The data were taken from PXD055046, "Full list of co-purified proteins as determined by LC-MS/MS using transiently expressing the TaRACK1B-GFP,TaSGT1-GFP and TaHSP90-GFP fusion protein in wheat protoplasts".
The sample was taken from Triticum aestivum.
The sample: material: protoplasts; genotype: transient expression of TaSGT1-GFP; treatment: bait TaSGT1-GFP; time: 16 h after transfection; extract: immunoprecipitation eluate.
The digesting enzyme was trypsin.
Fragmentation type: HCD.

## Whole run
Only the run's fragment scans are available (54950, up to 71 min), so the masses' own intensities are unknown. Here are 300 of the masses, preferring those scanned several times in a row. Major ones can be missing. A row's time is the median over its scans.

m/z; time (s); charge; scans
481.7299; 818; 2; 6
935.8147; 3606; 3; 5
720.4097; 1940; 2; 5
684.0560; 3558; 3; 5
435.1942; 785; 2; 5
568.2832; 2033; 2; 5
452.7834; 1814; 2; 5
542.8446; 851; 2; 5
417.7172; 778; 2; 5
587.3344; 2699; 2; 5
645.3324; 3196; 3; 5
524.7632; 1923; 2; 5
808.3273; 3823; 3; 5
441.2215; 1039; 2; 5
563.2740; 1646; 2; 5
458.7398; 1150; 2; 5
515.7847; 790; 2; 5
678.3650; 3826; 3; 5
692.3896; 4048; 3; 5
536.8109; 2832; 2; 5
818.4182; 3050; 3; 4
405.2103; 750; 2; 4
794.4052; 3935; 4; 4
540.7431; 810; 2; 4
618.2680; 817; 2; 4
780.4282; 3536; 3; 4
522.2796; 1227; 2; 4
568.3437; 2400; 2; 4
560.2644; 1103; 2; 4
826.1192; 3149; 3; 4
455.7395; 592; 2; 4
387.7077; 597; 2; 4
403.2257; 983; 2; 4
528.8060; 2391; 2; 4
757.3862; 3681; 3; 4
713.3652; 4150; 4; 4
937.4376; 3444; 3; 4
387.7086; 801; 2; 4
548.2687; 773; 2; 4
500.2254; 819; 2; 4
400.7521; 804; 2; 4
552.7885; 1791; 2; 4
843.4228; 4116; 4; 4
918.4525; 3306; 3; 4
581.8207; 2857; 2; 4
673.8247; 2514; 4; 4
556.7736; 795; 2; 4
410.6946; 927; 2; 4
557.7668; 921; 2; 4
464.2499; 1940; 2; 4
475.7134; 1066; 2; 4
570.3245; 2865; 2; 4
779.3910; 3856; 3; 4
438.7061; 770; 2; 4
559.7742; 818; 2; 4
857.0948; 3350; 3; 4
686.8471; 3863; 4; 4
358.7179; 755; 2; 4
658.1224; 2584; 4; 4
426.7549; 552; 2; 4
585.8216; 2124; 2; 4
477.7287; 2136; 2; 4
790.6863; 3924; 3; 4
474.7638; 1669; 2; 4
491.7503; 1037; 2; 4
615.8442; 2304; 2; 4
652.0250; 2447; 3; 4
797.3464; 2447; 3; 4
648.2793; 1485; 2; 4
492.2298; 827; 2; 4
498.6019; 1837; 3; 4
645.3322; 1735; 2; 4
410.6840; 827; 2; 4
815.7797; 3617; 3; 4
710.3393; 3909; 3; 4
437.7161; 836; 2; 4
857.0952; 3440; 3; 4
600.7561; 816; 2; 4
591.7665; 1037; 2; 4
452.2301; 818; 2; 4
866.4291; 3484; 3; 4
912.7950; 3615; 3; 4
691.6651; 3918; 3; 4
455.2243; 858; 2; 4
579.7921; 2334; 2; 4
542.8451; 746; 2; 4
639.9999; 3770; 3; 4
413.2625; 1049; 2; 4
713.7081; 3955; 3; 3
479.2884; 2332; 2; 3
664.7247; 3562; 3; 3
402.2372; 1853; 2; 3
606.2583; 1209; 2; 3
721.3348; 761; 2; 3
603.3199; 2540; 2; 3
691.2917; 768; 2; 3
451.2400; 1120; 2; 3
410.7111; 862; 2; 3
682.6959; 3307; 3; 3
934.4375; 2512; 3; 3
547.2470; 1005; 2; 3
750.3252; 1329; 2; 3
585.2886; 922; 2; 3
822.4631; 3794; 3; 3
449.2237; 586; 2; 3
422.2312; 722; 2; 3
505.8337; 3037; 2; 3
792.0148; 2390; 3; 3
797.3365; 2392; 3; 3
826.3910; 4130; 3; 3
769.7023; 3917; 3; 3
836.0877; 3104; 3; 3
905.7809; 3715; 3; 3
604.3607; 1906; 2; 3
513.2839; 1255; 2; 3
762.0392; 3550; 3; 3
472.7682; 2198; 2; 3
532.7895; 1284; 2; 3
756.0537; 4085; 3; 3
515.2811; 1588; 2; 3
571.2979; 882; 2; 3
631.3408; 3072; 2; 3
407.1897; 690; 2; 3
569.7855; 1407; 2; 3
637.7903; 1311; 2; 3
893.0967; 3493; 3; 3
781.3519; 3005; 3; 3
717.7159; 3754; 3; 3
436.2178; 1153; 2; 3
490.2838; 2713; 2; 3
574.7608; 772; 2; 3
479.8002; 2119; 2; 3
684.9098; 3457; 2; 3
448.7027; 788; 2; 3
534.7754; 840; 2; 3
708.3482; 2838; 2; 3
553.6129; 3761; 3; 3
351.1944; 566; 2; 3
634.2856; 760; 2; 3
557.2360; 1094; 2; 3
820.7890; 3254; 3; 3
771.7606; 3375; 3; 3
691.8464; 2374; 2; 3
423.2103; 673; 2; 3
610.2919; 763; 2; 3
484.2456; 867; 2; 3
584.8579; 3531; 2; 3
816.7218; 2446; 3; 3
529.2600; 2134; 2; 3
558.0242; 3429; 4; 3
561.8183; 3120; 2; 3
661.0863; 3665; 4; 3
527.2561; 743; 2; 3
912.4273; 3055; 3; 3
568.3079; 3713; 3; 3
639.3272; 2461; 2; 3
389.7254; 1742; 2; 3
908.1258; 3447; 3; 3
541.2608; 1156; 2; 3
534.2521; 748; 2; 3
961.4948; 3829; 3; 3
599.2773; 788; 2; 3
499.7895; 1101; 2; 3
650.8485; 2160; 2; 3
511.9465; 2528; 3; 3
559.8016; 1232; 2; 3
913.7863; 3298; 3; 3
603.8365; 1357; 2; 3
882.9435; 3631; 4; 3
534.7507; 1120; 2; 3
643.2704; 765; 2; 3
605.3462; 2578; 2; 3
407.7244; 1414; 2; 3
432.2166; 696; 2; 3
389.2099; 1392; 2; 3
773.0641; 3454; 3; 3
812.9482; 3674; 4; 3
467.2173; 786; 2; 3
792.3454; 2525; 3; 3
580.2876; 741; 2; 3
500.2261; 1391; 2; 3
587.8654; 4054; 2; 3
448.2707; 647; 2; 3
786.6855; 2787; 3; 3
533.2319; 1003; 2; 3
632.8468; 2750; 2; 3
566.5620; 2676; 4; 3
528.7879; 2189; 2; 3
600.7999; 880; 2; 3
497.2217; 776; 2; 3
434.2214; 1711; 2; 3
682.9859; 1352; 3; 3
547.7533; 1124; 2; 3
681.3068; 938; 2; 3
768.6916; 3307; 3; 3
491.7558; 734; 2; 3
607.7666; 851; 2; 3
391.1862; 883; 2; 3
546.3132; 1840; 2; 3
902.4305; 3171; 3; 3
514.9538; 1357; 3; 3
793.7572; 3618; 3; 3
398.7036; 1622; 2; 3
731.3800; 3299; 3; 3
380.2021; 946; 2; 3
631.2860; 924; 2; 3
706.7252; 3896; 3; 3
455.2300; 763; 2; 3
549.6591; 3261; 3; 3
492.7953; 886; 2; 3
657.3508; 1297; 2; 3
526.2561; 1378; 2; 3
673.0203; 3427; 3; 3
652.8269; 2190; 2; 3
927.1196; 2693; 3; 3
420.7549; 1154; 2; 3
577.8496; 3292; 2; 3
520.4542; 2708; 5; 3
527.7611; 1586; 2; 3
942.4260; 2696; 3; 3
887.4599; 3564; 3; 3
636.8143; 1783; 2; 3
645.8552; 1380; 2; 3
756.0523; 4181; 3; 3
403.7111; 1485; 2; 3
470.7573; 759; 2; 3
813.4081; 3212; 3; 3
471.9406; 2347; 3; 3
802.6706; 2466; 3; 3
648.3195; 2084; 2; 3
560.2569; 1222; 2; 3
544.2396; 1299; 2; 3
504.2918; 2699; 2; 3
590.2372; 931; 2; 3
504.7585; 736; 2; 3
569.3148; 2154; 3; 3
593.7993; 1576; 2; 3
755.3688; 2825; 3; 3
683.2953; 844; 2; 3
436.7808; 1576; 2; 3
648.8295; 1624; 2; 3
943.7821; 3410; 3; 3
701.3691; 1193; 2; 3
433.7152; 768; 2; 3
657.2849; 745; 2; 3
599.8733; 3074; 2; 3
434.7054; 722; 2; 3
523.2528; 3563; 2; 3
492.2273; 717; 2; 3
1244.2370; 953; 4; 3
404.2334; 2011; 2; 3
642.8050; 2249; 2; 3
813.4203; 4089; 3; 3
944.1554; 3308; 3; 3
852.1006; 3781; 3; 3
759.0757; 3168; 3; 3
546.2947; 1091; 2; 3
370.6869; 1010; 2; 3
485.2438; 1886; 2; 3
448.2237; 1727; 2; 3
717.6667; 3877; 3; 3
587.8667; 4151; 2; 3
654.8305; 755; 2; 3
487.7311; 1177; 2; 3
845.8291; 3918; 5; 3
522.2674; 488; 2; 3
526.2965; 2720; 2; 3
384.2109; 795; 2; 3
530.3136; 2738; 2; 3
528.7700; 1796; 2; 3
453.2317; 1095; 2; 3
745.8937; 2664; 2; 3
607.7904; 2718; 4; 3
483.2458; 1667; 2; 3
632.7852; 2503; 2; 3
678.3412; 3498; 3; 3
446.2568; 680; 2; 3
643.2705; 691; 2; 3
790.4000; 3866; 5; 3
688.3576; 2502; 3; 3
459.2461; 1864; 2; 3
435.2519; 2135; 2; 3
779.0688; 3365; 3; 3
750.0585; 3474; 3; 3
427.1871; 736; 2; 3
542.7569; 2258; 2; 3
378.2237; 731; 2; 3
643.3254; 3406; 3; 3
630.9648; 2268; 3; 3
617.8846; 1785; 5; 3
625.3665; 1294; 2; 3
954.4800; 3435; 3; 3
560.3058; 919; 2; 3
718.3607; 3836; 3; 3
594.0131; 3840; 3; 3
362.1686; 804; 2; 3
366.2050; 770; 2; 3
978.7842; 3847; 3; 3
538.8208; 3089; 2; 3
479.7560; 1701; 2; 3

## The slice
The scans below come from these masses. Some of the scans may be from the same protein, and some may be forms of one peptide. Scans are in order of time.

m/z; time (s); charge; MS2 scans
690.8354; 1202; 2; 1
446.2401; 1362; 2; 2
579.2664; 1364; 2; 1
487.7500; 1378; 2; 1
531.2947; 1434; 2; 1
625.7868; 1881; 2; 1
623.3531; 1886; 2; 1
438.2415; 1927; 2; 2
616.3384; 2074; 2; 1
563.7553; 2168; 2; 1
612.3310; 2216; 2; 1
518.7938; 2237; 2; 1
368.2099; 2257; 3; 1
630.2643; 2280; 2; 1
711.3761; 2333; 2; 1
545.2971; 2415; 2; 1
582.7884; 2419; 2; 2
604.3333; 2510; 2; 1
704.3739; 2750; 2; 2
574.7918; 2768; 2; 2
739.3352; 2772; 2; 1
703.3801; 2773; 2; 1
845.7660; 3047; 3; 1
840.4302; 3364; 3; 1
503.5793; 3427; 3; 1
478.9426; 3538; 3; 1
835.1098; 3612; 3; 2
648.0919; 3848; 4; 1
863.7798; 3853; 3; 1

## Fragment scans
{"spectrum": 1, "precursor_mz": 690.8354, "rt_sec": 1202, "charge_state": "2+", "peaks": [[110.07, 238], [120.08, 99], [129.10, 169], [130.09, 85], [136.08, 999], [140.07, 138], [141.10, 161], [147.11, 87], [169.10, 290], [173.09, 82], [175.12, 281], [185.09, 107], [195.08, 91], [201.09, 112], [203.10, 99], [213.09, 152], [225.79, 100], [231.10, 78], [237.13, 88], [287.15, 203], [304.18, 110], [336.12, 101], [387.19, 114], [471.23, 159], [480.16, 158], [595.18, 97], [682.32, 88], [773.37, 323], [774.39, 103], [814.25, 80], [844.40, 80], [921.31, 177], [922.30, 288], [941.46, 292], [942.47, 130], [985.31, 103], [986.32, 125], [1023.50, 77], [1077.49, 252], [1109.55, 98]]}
Sequences that fit:
1) EAAPAPAPAAEEEK, highly likely
Protein: Cold induced 16 (WCI16, A0A9R1FWH6)
Ions assigned:
129.10 y1-H2O
130.09 y1-NH3
147.11 y1
173.09 a2
201.09 b2
387.19 y7^2+
471.23 y9^2+
773.37 y7
844.40 y8
941.46 y9
1109.55 y11

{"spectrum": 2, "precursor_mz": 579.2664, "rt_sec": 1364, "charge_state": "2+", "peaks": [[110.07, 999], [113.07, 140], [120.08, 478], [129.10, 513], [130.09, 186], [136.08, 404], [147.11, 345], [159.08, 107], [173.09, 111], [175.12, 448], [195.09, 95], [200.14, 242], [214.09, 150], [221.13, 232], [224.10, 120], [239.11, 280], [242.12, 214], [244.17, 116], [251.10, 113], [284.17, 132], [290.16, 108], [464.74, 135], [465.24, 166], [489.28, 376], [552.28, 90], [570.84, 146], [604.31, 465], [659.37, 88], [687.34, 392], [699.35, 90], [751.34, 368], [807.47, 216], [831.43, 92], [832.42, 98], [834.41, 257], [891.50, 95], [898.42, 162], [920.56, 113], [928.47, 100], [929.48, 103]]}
Sequences that fit:
1) ASTFM[Oxidation]DGSGLR, almost certain
Protein: CBS domain-containing protein (CFC21_094611, A0A9R1LNG6)
Ions assigned:
120.08 Imm-F
159.08 b2
175.12 y1
242.12 b3-H2O
489.28 y5
604.31 y6
687.34 y7-CH4SO
751.34 y7
834.41 y8-CH4SO
898.42 y8

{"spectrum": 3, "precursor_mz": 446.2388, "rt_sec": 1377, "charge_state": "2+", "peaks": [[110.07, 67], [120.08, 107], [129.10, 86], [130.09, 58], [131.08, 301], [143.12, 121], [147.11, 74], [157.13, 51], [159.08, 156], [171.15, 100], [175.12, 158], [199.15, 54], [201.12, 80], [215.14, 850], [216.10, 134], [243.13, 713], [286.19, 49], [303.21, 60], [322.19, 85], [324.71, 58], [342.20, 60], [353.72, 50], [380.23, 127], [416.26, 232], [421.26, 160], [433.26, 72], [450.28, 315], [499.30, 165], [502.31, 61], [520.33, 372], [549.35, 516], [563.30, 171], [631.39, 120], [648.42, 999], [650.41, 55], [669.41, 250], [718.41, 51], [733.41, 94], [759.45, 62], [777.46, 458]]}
Sequences that fit:
1) SAGLM[Oxidation]GLAR, almost certain
Protein: Peptidase A1 domain-containing protein (CFC21_084240, A0A9R1L754)
Ions assigned:
131.08 a2
159.08 b2
175.12 y1
216.10 b3
416.26 y4
499.30 y5-CH4SO
563.30 y5
669.41 y7-CH4SO
733.41 y7

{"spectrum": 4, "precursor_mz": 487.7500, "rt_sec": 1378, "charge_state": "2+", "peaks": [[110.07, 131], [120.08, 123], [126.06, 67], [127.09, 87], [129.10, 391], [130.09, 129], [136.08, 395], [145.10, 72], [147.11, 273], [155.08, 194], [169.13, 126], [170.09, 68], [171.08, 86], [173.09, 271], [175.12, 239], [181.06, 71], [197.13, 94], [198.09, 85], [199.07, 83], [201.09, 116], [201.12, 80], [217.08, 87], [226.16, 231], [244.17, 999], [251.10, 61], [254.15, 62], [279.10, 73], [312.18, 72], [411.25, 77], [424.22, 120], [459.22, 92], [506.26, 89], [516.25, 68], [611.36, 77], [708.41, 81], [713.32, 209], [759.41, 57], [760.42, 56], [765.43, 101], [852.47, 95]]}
Sequences that fit:
1) QSGPVFDPK, almost certain
Protein: Peptidase A1 domain-containing protein (CFC21_084240, A0A9R1L754)
Ions assigned:
120.08 Imm-F
129.10 y1-H2O
130.09 y1-NH3
147.11 y1
198.09 b2-H2O
199.07 b2-NH3
226.16 y2-H2O
244.17 y2
254.15 internal-GPV
459.22 internal-PVFD
506.26 y4
713.32 b7-H2O
759.41 y7
Probable second peptide in the scan: AEYDESGPSIVHR/3 at m/z 487.23, with y1 175.12, b2 201.09, y2 312.18, y3 411.25, y5 611.36, y6 708.41, y7 765.43, y8 852.47

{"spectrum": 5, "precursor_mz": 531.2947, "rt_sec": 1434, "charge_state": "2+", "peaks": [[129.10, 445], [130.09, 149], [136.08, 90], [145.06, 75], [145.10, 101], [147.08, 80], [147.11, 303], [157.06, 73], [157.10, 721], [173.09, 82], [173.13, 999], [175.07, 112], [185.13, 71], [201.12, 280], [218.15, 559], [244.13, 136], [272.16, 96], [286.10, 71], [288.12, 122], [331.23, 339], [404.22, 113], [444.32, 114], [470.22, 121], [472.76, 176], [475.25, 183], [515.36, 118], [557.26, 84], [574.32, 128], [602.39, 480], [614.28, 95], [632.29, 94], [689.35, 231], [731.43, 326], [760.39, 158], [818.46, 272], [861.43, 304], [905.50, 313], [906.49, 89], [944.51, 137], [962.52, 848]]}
Sequences that fit:
1) VGSSESALLAK, almost certain
Protein: 60S acidic ribosomal protein P0 (CFC21_103148, A0A9R1ND08)
Ions assigned:
129.10 a2
130.09 y1-NH3
145.06 internal-GS
147.08 internal-SS-CO
147.11 y1
157.06 internal-SS-H2O
157.10 b2
175.07 internal-SS
185.13 internal-AL
201.12 y2-NH3
218.15 y2
244.13 b3
272.16 internal-SAL
288.12 internal-ESA
331.23 y3
444.32 y4
472.76 y10-H2O^2+
515.36 y5
602.39 y6
731.43 y7
818.46 y8
905.50 y9
944.51 y10-H2O
962.52 y10

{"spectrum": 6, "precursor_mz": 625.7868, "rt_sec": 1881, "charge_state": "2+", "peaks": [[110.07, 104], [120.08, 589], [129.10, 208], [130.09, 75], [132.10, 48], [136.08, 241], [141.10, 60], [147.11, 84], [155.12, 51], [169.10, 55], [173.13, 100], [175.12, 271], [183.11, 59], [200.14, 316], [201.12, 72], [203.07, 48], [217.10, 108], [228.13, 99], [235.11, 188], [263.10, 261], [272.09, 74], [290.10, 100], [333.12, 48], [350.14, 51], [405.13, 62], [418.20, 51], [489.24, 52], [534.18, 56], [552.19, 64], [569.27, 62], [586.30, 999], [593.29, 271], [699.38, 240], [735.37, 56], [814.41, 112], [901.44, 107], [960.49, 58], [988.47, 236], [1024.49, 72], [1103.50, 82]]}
Sequences that fit:
1) FDSSDIPAAGDR, almost certain
Protein: Phosphosulfolactate synthase (CFC21_110877, A0A9R1NEE9)
Ions assigned:
120.08 Imm-F
141.10 internal-PA-CO
169.10 internal-PA
175.12 y1
203.07 internal-DS
235.11 a2
263.10 b2
272.09 internal-DSS-H2O
290.10 internal-DSS
350.14 b3
405.13 internal-DSSD
418.20 y4
489.24 y5
569.27 y6-NH3
586.30 y6
699.38 y7
814.41 y8
901.44 y9
988.47 y10
1103.50 y11

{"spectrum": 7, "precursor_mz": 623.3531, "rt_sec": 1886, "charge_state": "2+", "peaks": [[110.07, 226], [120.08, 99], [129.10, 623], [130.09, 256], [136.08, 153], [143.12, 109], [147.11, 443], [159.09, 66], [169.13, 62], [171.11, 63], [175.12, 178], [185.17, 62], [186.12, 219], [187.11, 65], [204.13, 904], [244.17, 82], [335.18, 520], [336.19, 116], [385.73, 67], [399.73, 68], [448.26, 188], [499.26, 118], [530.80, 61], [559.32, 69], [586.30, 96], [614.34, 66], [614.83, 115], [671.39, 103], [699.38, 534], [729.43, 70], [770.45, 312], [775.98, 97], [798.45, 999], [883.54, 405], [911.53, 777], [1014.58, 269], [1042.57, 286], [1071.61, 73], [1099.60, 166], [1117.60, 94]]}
Sequences that fit:
1) GLRGDSIVLMGK, almost certain
Protein: 60S acidic ribosomal protein P0 (CFC21_103148, A0A9R1ND08)
Ions assigned:
129.10 y1-H2O
130.09 y1-NH3
143.12 a2
147.11 y1
171.11 b2
186.12 y2-H2O
187.11 y2-NH3
204.13 y2
335.18 y3
399.73 b8^2+
448.26 y4
499.26 b5
586.30 b6
671.39 a7
699.38 b7
729.43 y7-H2O
770.45 a8
798.45 b8
883.54 a9
911.53 b9
1014.58 a10
1042.57 b10
1071.61 a11
1099.60 b11

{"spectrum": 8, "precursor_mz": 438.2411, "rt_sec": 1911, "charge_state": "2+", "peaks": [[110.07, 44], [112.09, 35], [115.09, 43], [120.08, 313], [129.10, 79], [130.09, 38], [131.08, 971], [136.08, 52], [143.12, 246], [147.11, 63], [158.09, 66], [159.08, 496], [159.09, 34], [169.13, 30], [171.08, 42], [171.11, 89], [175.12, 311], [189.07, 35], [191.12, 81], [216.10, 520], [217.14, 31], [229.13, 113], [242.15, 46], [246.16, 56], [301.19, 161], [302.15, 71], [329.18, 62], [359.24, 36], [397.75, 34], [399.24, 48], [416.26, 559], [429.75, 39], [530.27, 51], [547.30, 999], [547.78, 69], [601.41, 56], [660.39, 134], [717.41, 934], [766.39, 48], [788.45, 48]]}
Against scan 3, the neutral mass is about 16.00 Da lighter. The peaks in common include scan 3's b2, b3, y1 and y4. Shifted by that mass: that scan's y5 to 547.30, y7 to 717.41.
Sequences that fit:
1) SAGLMGLAR, almost certain
Protein: Peptidase A1 domain-containing protein (CFC21_084240, A0A9R1L754)
Ions assigned:
112.09 Imm-R-NH3
131.08 a2
143.12 internal-GL-CO
158.09 y1-NH3
159.08 b2
171.11 internal-GL
175.12 y1
189.07 internal-MG
216.10 b3
229.13 y2-NH3
242.15 internal-AGL
246.16 y2
301.19 a4
302.15 internal-GLM
329.18 b4
359.24 y3
399.24 y4-NH3
416.26 y4
530.27 y5-NH3
547.30 y5
660.39 y6
717.41 y7
788.45 y8

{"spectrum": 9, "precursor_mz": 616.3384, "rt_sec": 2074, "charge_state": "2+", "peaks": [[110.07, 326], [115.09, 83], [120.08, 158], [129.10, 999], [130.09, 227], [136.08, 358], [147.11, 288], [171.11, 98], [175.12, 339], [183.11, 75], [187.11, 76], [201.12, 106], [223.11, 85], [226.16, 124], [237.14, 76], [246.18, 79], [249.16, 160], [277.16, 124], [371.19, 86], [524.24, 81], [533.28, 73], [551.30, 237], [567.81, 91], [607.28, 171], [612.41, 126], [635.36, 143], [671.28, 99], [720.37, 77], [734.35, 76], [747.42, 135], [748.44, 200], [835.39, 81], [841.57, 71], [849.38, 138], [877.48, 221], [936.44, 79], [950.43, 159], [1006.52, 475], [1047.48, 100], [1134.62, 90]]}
Sequences that fit:
1) PKEELAEFLR, almost certain
Protein: ATP-dependent Clp protease proteolytic subunit (CFC21_014185, A0A9R1DTW4)
Ions assigned:
120.08 Imm-F
175.12 y1
226.16 b2
567.81 y9^2+
635.36 y5
748.44 y6
877.48 y7
1006.52 y8
1134.62 y9

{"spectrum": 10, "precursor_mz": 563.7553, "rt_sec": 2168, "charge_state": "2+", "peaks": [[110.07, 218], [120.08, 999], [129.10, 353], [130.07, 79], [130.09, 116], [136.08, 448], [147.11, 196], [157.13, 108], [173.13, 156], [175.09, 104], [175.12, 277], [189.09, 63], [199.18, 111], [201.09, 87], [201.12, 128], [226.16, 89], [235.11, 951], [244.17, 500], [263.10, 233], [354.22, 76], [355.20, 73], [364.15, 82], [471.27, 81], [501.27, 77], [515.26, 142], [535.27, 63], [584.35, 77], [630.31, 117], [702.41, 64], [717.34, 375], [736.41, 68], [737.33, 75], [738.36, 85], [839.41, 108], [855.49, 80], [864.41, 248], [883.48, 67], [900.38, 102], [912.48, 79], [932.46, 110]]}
Sequences that fit:
1) DFFSEEQPK, almost certain
Protein: PI31 proteasome regulator N-terminal domain-containing protein (CFC21_016462, A0A9R1J1G8)
Ions assigned:
120.08 Imm-F
129.10 y1-H2O
130.09 y1-NH3
147.11 y1
226.16 y2-H2O
235.11 a2
244.17 y2
263.10 b2
354.22 y3-H2O
355.20 y3-NH3
364.15 internal-FSE
501.27 y4
630.31 y5
717.34 y6
864.41 y7

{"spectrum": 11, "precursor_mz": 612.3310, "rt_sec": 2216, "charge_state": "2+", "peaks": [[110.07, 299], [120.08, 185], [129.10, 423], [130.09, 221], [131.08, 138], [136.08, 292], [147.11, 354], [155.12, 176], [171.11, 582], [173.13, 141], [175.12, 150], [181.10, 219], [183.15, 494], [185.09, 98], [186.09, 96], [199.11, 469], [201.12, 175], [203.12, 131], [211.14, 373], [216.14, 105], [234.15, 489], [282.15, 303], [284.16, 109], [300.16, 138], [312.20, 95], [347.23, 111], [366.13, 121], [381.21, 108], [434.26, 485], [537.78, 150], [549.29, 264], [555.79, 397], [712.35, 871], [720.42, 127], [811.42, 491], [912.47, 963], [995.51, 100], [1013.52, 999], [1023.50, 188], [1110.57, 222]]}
Sequences that fit:
1) LPTTVYDSLSK, almost certain
Protein: a variant or close relative of Peptidase A1 domain-containing protein (CFC21_084240, A0A9R1L754)
Ions assigned:
129.10 y1-H2O
130.09 y1-NH3
136.08 Imm-Y
147.11 y1
171.11 internal-PT-CO
173.13 internal-TV-CO
181.10 internal-PT-H2O
183.15 a2
199.11 internal-PT
201.12 internal-TV
211.14 b2
216.14 y2-H2O
234.15 y2
282.15 internal-PTT-H2O
300.16 internal-PTT
312.20 b3
347.23 y3
366.13 internal-YDS
434.26 y4
549.29 y5
555.79 y10^2+
712.35 y6
811.42 y7
912.47 y8
995.51 y9-H2O
1013.52 y9
1110.57 y10

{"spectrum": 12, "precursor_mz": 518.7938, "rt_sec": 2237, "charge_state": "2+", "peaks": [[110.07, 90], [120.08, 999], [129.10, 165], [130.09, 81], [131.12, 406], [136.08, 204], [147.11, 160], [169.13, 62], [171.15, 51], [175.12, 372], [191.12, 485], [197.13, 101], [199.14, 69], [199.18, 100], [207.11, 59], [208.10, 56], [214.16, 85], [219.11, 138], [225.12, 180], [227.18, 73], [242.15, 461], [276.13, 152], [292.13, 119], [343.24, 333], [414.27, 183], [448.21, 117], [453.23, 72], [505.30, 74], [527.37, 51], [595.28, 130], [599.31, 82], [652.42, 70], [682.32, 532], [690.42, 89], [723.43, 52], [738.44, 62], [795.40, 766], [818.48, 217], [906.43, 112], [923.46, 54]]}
Sequences that fit:
1) AFGAYIAPVK, almost certain
Protein: Phosphosulfolactate synthase (CFC21_110877, A0A9R1NEE9)
Ions assigned:
120.08 Imm-F
129.10 y1-H2O
130.09 y1-NH3
136.08 Imm-Y
147.11 y1
191.12 a2
219.11 b2
276.13 b3
292.13 internal-GAY
343.24 y3
414.27 y4
690.42 y6
818.48 y8

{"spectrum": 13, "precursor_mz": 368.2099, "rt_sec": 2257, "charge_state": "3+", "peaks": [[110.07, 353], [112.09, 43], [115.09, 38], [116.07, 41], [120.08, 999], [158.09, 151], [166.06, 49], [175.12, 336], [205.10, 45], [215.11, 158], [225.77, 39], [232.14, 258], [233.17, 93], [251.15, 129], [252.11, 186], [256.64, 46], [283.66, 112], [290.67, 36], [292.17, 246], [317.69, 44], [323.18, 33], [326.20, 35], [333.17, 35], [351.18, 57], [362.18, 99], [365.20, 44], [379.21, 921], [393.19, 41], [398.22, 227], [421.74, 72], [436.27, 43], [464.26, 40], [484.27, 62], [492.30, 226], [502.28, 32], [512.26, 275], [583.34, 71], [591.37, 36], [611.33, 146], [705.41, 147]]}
Sequences that fit:
1) FLHNVLFGR, almost certain
Protein: DEK-C domain-containing protein (LOC123097261, A0A3B6JHG8)
Ions assigned:
110.07 Imm-H
112.09 Imm-R-NH3
120.08 Imm-F
158.09 y1-NH3
175.12 y1
205.10 internal-FG
215.11 y2-NH3
232.14 y2
233.17 a2
251.15 internal-LH
252.11 internal-HN
256.64 b4^2+
351.18 internal-HNV
362.18 y3-NH3
365.20 internal-LHN
379.21 y3
398.22 b3
421.74 y7^2+
464.26 internal-LHNV
484.27 a4
492.30 y4
512.26 b4
583.34 a5
591.37 y5
611.33 b5
705.41 y6

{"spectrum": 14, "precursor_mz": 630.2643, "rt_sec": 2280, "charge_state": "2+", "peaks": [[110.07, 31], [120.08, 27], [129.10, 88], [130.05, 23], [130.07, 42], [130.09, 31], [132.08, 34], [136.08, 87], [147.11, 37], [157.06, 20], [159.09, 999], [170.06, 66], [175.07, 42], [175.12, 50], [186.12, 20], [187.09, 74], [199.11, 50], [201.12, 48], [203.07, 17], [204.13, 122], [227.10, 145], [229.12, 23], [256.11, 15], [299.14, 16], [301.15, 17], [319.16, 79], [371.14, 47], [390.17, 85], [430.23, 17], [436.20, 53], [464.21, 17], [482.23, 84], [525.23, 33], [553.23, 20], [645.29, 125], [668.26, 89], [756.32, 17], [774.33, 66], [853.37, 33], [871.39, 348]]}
Sequences that fit:
1) DSWPEYYDGK, almost certain
Ions assigned:
129.10 y1-H2O
130.09 y1-NH3
136.08 Imm-Y
147.11 y1
159.09 Imm-W
175.07 a2
186.12 y2-H2O
199.11 internal-PE-CO
203.07 b2
204.13 y2
227.10 internal-PE
301.15 y3-H2O
319.16 y3
371.14 b3-H2O
390.17 internal-PEY
436.20 y7^2+
464.21 y4-H2O
482.23 y4
553.23 internal-PEYY
645.29 y5
668.26 internal-PEYYD
756.32 y6-H2O
774.33 y6
853.37 y7-H2O
871.39 y7

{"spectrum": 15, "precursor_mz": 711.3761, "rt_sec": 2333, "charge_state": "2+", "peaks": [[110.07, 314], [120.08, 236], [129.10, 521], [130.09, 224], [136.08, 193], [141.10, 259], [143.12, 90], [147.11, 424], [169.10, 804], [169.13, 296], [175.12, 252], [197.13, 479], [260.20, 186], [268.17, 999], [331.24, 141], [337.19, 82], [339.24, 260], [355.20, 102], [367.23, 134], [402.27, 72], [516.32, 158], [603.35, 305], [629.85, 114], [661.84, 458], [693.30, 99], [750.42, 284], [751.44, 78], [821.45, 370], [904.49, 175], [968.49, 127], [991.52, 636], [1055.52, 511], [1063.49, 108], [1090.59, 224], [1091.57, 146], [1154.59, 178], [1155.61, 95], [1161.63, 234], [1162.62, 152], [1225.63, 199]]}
Sequences that fit:
1) VPAVSM[Oxidation]AFSGGAALK, almost certain
Protein: Peptidase A1 domain-containing protein (CFC21_084240, A0A9R1L754)
Ions assigned:
120.08 Imm-F
129.10 y1-H2O
130.09 y1-NH3
141.10 internal-PA-CO
147.11 y1
169.10 internal-PA
169.13 a2
197.13 b2
260.20 y2
268.17 b3
331.24 y3
339.24 a4
355.20 internal-PAVS
367.23 b4
402.27 y4
516.32 y6
603.35 y7
629.85 y14-CH4SO^2+
661.84 y14^2+
750.42 y8
821.45 y9
904.49 y10-CH4SO
968.49 y10
991.52 y11-CH4SO
1055.52 y11
1090.59 y12-CH4SO
1154.59 y12
1161.63 y13-CH4SO
1225.63 y13

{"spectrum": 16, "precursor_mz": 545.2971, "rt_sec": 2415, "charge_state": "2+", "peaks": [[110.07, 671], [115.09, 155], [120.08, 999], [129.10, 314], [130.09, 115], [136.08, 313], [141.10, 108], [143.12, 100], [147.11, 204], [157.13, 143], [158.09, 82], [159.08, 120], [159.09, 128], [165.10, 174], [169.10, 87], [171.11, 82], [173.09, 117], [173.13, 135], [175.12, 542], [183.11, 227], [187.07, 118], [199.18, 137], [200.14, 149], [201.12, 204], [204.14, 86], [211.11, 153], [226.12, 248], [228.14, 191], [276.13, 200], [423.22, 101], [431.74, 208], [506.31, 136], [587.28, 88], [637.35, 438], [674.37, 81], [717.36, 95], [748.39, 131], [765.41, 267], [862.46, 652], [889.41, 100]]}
Sequences that fit:
1) LNPQMAFIR, almost certain
Protein: SCP2 domain-containing protein (LOC123128587, W5GWI9)
Ions assigned:
120.08 Imm-F
158.09 y1-NH3
175.12 y1
200.14 a2
211.11 b2-NH3
226.12 internal-PQ
228.14 b2
423.22 y7-NH3^2+
431.74 y7^2+
506.31 y4
637.35 y5
748.39 y6-NH3
765.41 y6
862.46 y7

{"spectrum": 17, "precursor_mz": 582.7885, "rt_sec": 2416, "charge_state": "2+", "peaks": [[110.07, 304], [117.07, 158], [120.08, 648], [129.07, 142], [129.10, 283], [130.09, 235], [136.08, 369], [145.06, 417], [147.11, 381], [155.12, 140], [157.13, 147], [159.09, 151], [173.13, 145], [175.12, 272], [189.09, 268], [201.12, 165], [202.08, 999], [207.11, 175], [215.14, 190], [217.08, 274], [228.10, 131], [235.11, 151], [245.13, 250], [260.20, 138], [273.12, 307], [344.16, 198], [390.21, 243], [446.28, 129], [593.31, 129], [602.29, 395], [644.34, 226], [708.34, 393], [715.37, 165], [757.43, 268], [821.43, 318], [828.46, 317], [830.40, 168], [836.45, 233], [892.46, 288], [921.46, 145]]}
Sequences that fit:
1) SGGAAIDM[Oxidation]WIK, almost certain
Protein: ATP-dependent Clp protease proteolytic subunit (CFC21_014185, A0A9R1DTW4)
Ions assigned:
117.07 a2
129.07 internal-GA
129.10 y1-H2O
130.09 y1-NH3
145.06 b2
147.11 y1
159.09 Imm-W
202.08 b3
245.13 a4
260.20 y2
273.12 b4
344.16 b5
446.28 y3
593.31 y4
644.34 y5-CH4SO
708.34 y5
757.43 y6-CH4SO
821.43 y6
828.46 y7-CH4SO
892.46 y7

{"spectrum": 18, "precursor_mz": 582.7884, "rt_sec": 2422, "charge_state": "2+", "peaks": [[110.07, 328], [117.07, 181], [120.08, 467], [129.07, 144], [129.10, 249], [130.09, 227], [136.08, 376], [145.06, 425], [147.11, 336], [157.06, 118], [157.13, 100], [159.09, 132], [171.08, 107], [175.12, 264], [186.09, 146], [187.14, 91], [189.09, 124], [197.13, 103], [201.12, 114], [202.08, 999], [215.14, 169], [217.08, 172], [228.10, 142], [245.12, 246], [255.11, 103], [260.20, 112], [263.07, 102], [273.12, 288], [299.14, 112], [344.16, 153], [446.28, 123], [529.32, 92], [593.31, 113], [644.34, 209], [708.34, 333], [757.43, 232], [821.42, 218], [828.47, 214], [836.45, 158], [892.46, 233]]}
The same precursor as scan 17 and at about the same time. The peaks in common include scan 17's b5, y1, y2, y3, y4, y5, y6 and y7.
Sequences that fit:
1) SGGAAIDM[Oxidation]WIK, almost certain
Protein: ATP-dependent Clp protease proteolytic subunit (CFC21_014185, A0A9R1DTW4)
Ions assigned:
117.07 a2
129.07 internal-GA
129.10 y1-H2O
130.09 y1-NH3
145.06 b2
147.11 y1
159.09 Imm-W
186.09 internal-GGA
202.08 b3
245.12 a4
255.11 b4-H2O
260.20 y2
263.07 internal-DM[Oxidation]
273.12 b4
344.16 b5
446.28 y3
529.32 y4-CH4SO
593.31 y4
644.34 y5-CH4SO
708.34 y5
757.43 y6-CH4SO
821.42 y6
828.47 y7-CH4SO
892.46 y7

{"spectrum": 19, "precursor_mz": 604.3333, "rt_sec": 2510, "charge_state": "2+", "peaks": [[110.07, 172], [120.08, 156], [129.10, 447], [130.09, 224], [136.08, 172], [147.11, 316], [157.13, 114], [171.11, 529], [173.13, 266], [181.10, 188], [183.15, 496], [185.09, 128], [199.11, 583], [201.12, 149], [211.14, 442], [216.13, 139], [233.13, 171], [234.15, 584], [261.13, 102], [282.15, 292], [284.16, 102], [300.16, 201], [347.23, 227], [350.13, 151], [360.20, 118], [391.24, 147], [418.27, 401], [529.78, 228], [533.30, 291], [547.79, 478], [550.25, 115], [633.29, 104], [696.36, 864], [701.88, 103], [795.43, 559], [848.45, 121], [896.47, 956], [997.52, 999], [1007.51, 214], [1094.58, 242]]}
Sequences that fit:
1) LPTTVYDALSK, almost certain
Protein: Peptidase A1 domain-containing protein (CFC21_084240, A0A9R1L754)
Ions assigned:
129.10 y1-H2O
130.09 y1-NH3
136.08 Imm-Y
147.11 y1
171.11 internal-PT-CO
173.13 internal-TV-CO
181.10 internal-PT-H2O
183.15 a2
199.11 internal-PT
201.12 internal-TV
211.14 b2
216.13 y2-H2O
234.15 y2
282.15 internal-PTT-H2O
300.16 internal-PTT
347.23 y3
350.13 internal-YDA
418.27 y4
533.30 y5
547.79 y10^2+
696.36 y6
795.43 y7
896.47 y8
997.52 y9
1094.58 y10

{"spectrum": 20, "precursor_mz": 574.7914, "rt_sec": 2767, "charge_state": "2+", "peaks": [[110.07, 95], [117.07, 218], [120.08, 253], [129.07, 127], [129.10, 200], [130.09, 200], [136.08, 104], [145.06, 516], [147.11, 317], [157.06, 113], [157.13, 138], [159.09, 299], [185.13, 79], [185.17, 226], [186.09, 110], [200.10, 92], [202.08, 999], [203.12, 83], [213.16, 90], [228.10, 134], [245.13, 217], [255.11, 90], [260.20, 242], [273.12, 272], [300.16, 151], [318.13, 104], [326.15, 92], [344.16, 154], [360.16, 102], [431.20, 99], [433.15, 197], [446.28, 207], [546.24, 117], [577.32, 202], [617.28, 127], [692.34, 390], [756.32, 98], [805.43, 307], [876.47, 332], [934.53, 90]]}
Compared with scan 18, this peptide measures about 15.99 Da lighter. The peaks in common include that scan's b2, b3, b4, b5, y1, y2 and y3. Shifted by that mass: that scan's y4 to 577.32, y5 to 692.34, y6 to 805.43, y7 to 876.47.
Sequences that fit:
1) SGGAAIDMWIK, almost certain
Protein: ATP-dependent Clp protease proteolytic subunit (CFC21_014185, A0A9R1DTW4)
Ions assigned:
117.07 a2
129.07 internal-GA
129.10 y1-H2O
130.09 y1-NH3
145.06 b2
147.11 y1
157.13 internal-AI-CO
159.09 Imm-W
185.13 internal-AI
186.09 internal-GGA
200.10 internal-GAA
202.08 b3
245.13 a4
255.11 b4-H2O
260.20 y2
273.12 b4
300.16 internal-AID
318.13 internal-MW
326.15 b5-H2O
344.16 b5
360.16 internal-IDM
431.20 internal-AIDM
433.15 internal-DMW
446.28 y3
546.24 internal-IDMW
577.32 y4
692.34 y5
805.43 y6
876.47 y7

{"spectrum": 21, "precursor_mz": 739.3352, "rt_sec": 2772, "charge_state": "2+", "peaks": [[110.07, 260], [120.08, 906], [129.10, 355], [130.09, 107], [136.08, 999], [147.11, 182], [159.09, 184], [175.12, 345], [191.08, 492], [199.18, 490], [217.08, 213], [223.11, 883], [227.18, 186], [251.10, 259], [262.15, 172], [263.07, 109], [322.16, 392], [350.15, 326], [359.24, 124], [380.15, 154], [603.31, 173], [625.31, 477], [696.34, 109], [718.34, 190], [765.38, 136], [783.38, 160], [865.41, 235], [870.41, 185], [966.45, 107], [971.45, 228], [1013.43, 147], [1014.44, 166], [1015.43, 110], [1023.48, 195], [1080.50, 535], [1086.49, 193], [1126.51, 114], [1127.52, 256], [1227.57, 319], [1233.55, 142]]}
Sequences that fit:
1) SYFGGTFDEDAIR, almost certain
Protein: MHD domain-containing protein (LOC123145138, W5G5J0)
Ions assigned:
120.08 Imm-F
136.08 Imm-Y
175.12 y1
223.11 a2
251.10 b2
359.24 y3
603.31 y5
718.34 y6
865.41 y7
966.45 y8
1023.48 y9
1080.50 y10
1227.57 y11

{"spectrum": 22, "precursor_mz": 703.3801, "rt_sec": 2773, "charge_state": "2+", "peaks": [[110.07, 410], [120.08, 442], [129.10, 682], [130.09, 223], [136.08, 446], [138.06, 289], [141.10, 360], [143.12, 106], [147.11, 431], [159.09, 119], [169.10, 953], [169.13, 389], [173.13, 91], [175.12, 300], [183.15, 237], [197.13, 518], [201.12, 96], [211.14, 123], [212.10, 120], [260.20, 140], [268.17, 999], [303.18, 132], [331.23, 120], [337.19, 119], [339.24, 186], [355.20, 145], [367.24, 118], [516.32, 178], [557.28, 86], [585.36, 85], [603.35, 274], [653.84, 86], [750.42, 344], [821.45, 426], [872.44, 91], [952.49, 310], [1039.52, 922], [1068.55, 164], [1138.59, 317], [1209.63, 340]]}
Against scan 15, the neutral mass is about 15.99 Da lighter. The peaks in common include that scan's b4, y1, y2, y3, y6, y7, y8 and y9. Shifted by that mass, divided by the ion's charge: that scan's y10 to 952.49, y11 to 1039.52, y12 to 1138.59, y13 to 1209.63, y14^2+ to 653.84.
Sequences that fit:
1) VPAVSMAFSGGAALK, almost certain
Protein: Peptidase A1 domain-containing protein (CFC21_084240, A0A9R1L754)
Ions assigned:
120.08 Imm-F
129.10 y1-H2O
130.09 y1-NH3
141.10 internal-PA-CO
147.11 y1
169.10 internal-PA
169.13 a2
197.13 b2
260.20 y2
268.17 b3
331.23 y3
339.24 a4
355.20 internal-PAVS
367.24 b4
516.32 y6
557.28 internal-PAVSMA
603.35 y7
653.84 y14^2+
750.42 y8
821.45 y9
872.44 b9-H2O
952.49 y10
1039.52 y11
1138.59 y12
1209.63 y13

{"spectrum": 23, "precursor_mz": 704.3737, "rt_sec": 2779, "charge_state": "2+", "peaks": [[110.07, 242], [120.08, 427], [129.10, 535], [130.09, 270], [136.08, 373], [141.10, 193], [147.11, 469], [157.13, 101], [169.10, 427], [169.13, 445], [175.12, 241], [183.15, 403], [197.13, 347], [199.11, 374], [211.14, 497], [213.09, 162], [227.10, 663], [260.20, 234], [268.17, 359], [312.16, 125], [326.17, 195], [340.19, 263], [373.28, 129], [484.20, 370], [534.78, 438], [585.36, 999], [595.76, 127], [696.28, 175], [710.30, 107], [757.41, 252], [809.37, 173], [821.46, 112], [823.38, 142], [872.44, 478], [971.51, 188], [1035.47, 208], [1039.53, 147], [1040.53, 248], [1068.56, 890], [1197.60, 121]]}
Sequences that fit:
1) VPAVSM[Oxidation]GFSGGAALK, about even
2) VPAVSMAFSGGAALK at M+2, less likely
Ions assigned for the leading candidate:
120.08 Imm-F
129.10 y1-H2O
130.09 y1-NH3
147.11 y1
169.13 a2
197.13 b2
260.20 y2
268.17 b3

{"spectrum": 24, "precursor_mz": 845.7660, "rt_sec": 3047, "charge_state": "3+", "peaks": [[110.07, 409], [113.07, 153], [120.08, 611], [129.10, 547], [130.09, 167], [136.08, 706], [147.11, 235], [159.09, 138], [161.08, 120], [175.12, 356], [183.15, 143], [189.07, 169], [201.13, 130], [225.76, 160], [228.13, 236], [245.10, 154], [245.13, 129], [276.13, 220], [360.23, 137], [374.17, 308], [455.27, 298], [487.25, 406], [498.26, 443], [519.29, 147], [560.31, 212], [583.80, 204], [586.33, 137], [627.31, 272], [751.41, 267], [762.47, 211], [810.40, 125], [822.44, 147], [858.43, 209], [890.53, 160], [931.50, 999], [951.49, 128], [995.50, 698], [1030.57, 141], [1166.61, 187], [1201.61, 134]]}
Sequences that fit:
1) LANRPPIQM[Oxidation]EFQVPM[Oxidation]FTASGLR, highly likely
Protein: MHD domain-containing protein (LOC123145138, W5G5J0)
Ions assigned:
120.08 Imm-F
175.12 y1
455.27 b4
498.26 y9^2+
519.29 b9^2+
583.80 b10^2+
586.33 y6-H2O
751.41 y7
762.47 b7
890.53 b8
931.50 y9-CH4SO
995.50 y9
1030.57 y10-CH4SO
1166.61 b10

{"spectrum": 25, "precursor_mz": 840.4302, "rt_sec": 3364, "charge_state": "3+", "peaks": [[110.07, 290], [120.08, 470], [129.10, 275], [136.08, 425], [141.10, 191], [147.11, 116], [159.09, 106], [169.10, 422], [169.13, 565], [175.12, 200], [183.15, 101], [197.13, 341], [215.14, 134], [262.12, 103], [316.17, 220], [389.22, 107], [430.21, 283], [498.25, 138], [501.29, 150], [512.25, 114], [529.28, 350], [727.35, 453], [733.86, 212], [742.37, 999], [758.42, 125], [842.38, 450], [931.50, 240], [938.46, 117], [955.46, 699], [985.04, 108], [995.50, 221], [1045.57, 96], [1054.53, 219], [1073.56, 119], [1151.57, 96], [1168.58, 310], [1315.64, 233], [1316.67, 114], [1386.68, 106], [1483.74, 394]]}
Compared with scan 24, this peptide measures about 16.01 Da lighter. The peaks in common include that scan's y1, y9 and y9^2+.
Sequences that fit:
1) LANRPPIQMEFQVPM[Oxidation]FTASGLR, about even
Protein: MHD domain-containing protein (LOC123145138, W5G5J0), if the peptide is right
Ions assigned:
120.08 Imm-F
175.12 y1
498.25 y9^2+
931.50 y9-CH4SO
995.50 y9

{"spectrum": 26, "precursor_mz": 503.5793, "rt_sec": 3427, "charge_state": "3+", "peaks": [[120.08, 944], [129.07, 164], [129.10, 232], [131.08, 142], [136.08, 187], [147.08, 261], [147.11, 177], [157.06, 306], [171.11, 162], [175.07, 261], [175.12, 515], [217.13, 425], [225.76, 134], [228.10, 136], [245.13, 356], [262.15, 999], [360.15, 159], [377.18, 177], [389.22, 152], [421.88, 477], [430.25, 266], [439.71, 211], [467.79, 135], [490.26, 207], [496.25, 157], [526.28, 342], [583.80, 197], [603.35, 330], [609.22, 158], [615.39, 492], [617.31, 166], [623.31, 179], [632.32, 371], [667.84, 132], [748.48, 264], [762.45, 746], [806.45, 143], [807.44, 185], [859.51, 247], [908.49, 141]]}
Sequences that fit:
1) SSAPDLPSLLLDSR with a calcium ion in place of two protons (+37.947 Da); the site is not settled, highly likely
Protein: ATP-dependent Clp protease proteolytic subunit (CFC21_014185, A0A9R1DTW4)
Ions assigned:
147.08 a2
157.06 b2-H2O
175.07 b2
175.12 y1
228.10 b3-H2O
245.13 y2-NH3
262.15 y2
360.15 y3-NH3
377.18 y3
421.88 y11^3+
490.26 y4
583.80 y10^2+
603.35 y5
609.22 b6
623.31 y11-H2O^2+
632.32 y11^2+
667.84 y12^2+

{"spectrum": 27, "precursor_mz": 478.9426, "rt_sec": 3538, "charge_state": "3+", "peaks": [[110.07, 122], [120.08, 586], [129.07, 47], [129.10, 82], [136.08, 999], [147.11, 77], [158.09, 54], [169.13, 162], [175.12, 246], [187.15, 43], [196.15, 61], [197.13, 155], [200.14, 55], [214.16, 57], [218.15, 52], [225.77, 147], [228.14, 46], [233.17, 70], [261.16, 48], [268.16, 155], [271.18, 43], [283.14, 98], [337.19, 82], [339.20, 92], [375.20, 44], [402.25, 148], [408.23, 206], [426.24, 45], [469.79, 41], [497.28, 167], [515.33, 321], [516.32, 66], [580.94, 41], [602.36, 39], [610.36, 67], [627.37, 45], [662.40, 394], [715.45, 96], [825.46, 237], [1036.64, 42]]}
Sequences that fit:
1) PVAASAIYFLNLR, almost certain
Protein: MHD domain-containing protein (LOC123145138, W5G5J0)
Ions assigned:
120.08 Imm-F
136.08 Imm-Y
158.09 y1-NH3
169.13 a2
175.12 y1
197.13 b2
200.14 internal-LN-CO
228.14 internal-LN
233.17 internal-FL-CO
261.16 internal-FL
268.16 b3
271.18 y2-NH3
339.20 b4
375.20 internal-FLN
402.25 y3
408.23 b5-H2O
426.24 b5
497.28 b6
515.33 y4
610.36 b7
662.40 y5
825.46 y6

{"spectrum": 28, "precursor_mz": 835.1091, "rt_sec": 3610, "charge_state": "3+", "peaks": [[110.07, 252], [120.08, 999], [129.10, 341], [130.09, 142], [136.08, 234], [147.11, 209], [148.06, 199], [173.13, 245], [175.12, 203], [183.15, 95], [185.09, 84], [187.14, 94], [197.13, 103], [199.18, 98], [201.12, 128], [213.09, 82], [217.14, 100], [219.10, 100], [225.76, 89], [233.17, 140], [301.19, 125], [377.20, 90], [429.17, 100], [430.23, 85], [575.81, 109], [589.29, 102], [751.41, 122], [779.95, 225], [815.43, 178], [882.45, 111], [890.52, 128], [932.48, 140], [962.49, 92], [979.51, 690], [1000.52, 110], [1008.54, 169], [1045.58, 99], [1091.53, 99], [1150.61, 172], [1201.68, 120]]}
Compared with scan 24, this peptide measures about 31.97 Da lighter. The peaks in common include scan 24's b8, y1 and y7.
Sequences that fit:
1) LANRPPIQMEFQVPMFTASGLR, highly likely
Protein: MHD domain-containing protein (LOC123145138, W5G5J0)
Ions assigned:
120.08 Imm-F
175.12 y1
575.81 b10^2+
751.41 y7
882.45 y8
890.52 b8
979.51 y9
1150.61 b10

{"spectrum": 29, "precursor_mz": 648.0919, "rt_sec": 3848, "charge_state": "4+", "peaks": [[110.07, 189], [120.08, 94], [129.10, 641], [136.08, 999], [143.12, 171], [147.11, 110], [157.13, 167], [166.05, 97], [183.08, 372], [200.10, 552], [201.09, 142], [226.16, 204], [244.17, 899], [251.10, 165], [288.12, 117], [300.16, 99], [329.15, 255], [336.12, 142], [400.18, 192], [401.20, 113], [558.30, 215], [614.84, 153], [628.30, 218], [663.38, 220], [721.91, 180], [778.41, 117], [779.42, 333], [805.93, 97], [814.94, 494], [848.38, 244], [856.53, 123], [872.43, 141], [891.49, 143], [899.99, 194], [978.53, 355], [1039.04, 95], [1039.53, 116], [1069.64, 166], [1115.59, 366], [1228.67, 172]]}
Sequences that fit:
1) AQEAIDYGLADTILHSLDGSFKPK, highly likely
Protein: ATP-dependent Clp protease proteolytic subunit (CFC21_014185, A0A9R1DTW4)
Ions assigned:
110.07 Imm-H
120.08 Imm-F
129.10 y1-H2O
136.08 Imm-Y
147.11 y1
183.08 b2-NH3
200.10 b2
201.09 internal-EA
226.16 y2-H2O
244.17 y2
288.12 internal-ADT
300.16 internal-AID
329.15 b3
336.12 internal-DYG
400.18 b4
401.20 internal-LADT
558.30 y10^2+
614.84 y11^2+
628.30 b6
663.38 y6
721.91 y13^2+
778.41 y7
779.42 y14^2+
805.93 y15-H2O^2+
814.94 y15^2+
848.38 b8
891.49 y8
899.99 y17^2+
978.53 y9
1039.04 y19^2+
1115.59 y10
1228.67 y11

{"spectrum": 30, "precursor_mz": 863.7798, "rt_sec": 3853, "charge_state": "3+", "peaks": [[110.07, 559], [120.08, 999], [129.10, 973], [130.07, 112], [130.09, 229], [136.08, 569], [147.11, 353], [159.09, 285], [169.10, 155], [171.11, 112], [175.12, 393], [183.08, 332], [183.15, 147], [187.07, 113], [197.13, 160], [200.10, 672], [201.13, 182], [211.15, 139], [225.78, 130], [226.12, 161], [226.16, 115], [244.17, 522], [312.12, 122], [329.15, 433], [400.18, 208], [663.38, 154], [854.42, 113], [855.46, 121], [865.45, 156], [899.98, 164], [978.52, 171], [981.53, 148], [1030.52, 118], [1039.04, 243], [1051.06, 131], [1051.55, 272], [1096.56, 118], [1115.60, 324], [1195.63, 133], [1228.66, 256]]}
Same neutral mass as scan 29, at another charge and at about the same time. The peaks in common include scan 29's y1, y2, y6, y9, y10, y11, y17^2+ and y19^2+.
Sequences that fit:
1) AQEAIDYGLADTILHSLDGSFKPK, almost certain
Protein: ATP-dependent Clp protease proteolytic subunit (CFC21_014185, A0A9R1DTW4)
Ions assigned:
110.07 Imm-H
120.08 Imm-F
129.10 y1-H2O
130.09 y1-NH3
136.08 Imm-Y
147.11 y1
171.11 internal-GL
183.08 b2-NH3
187.07 internal-AD
200.10 b2
201.13 internal-SL
226.16 y2-H2O
244.17 y2
312.12 b3-NH3
329.15 b3
400.18 b4
663.38 y6
899.98 y17^2+
978.52 y9
981.53 y18^2+
1030.52 y19-NH3^2+
1039.04 y19^2+
1115.60 y10
1195.63 y22^2+
1228.66 y11

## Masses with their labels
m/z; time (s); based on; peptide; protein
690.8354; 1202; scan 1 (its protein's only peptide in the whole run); EAAPAPAPAAEEEK; WCI16 (rests on one peptide)
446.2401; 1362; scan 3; SAGLM[Oxidation]GLAR; Peptidase A1 domain-containing protein (A0A9R1L754)
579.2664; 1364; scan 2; ASTFM[Oxidation]DGSGLR; CBS domain-containing protein (A0A9R1LNG6)
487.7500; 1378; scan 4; QSGPVFDPK; Peptidase A1 domain-containing protein (A0A9R1L754)
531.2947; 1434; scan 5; VGSSESALLAK; 60S acidic ribosomal protein P0 (A0A9R1ND08)
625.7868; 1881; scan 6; FDSSDIPAAGDR; Phosphosulfolactate synthase (A0A9R1NEE9)
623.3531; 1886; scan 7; GLRGDSIVLMGK; 60S acidic ribosomal protein P0 (A0A9R1ND08)
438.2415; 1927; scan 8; SAGLMGLAR; Peptidase A1 domain-containing protein (A0A9R1L754)
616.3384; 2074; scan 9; PKEELAEFLR; ATP-dependent Clp protease proteolytic subunit (A0A9R1DTW4)
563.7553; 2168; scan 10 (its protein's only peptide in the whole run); DFFSEEQPK; PI31 proteasome regulator N-terminal domain-containing protein (A0A9R1J1G8) (rests on one peptide)
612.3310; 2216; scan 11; LPTTVYDSLSK; a variant or close relative of Peptidase A1 domain-containing protein (A0A9R1L754)
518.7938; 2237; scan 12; AFGAYIAPVK; Phosphosulfolactate synthase (A0A9R1NEE9)
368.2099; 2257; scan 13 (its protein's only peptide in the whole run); FLHNVLFGR; DEK-C domain-containing protein (A0A3B6JHG8) (rests on one peptide)
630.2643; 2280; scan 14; DSWPEYYDGK; -
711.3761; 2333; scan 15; VPAVSM[Oxidation]AFSGGAALK; Peptidase A1 domain-containing protein (A0A9R1L754)
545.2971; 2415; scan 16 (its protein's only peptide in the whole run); LNPQMAFIR; SCP2 domain-containing protein (W5GWI9) (rests on one peptide)
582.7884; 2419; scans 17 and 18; SGGAAIDM[Oxidation]WIK; ATP-dependent Clp protease proteolytic subunit (A0A9R1DTW4)
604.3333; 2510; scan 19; LPTTVYDALSK; Peptidase A1 domain-containing protein (A0A9R1L754)
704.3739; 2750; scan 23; VPAVSM[Oxidation]GFSGGAALK (only a guess); -
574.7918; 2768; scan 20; SGGAAIDMWIK; ATP-dependent Clp protease proteolytic subunit (A0A9R1DTW4)
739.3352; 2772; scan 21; SYFGGTFDEDAIR; MHD domain-containing protein (W5G5J0)
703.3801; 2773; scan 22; VPAVSMAFSGGAALK; Peptidase A1 domain-containing protein (A0A9R1L754)
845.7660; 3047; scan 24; LANRPPIQM[Oxidation]EFQVPM[Oxidation]FTASGLR; MHD domain-containing protein (W5G5J0)
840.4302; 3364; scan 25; LANRPPIQMEFQVPM[Oxidation]FTASGLR (uncertain); MHD domain-containing protein (W5G5J0), if the peptide is right
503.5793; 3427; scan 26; SSAPDLPSLLLDSR with a calcium ion in place of two protons (+37.947 Da); the site is not settled; ATP-dependent Clp protease proteolytic subunit (A0A9R1DTW4)
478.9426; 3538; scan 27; PVAASAIYFLNLR; MHD domain-containing protein (W5G5J0)
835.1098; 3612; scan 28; LANRPPIQMEFQVPMFTASGLR; MHD domain-containing protein (W5G5J0)
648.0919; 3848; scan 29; AQEAIDYGLADTILHSLDGSFKPK; ATP-dependent Clp protease proteolytic subunit (A0A9R1DTW4)
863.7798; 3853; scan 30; AQEAIDYGLADTILHSLDGSFKPK; ATP-dependent Clp protease proteolytic subunit (A0A9R1DTW4)

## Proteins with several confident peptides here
- Scans 3, 4, 8, 11, 15, 19 and 22: 5 peptides of Peptidase A1 domain-containing protein (CFC21_084240, A0A9R1L754) or of its close relatives.
- Scans 5 and 7: 2 peptides of 60S acidic ribosomal protein P0 (CFC21_103148, A0A9R1ND08). These scans cover residues 47-58 and 170-180 of its 320 residues.
- Scans 6 and 12: 2 peptides of Phosphosulfolactate synthase (CFC21_110877, A0A9R1NEE9). These scans cover residues 159-180 of its 294 residues.
- Scans 9, 17, 18, 20, 26, 29 and 30: 4 peptides of ATP-dependent Clp protease proteolytic subunit (CFC21_014185, A0A9R1DTW4). These scans cover residues 161-174, 285-295, 317-326 and 333-356 of its 389 residues.
- Scans 21, 24, 27 and 28: 3 peptides of MHD domain-containing protein (LOC123145138, W5G5J0). These scans cover residues 2-14, 94-106 and 386-407 of its 438 residues. Scan 25 may belong here too.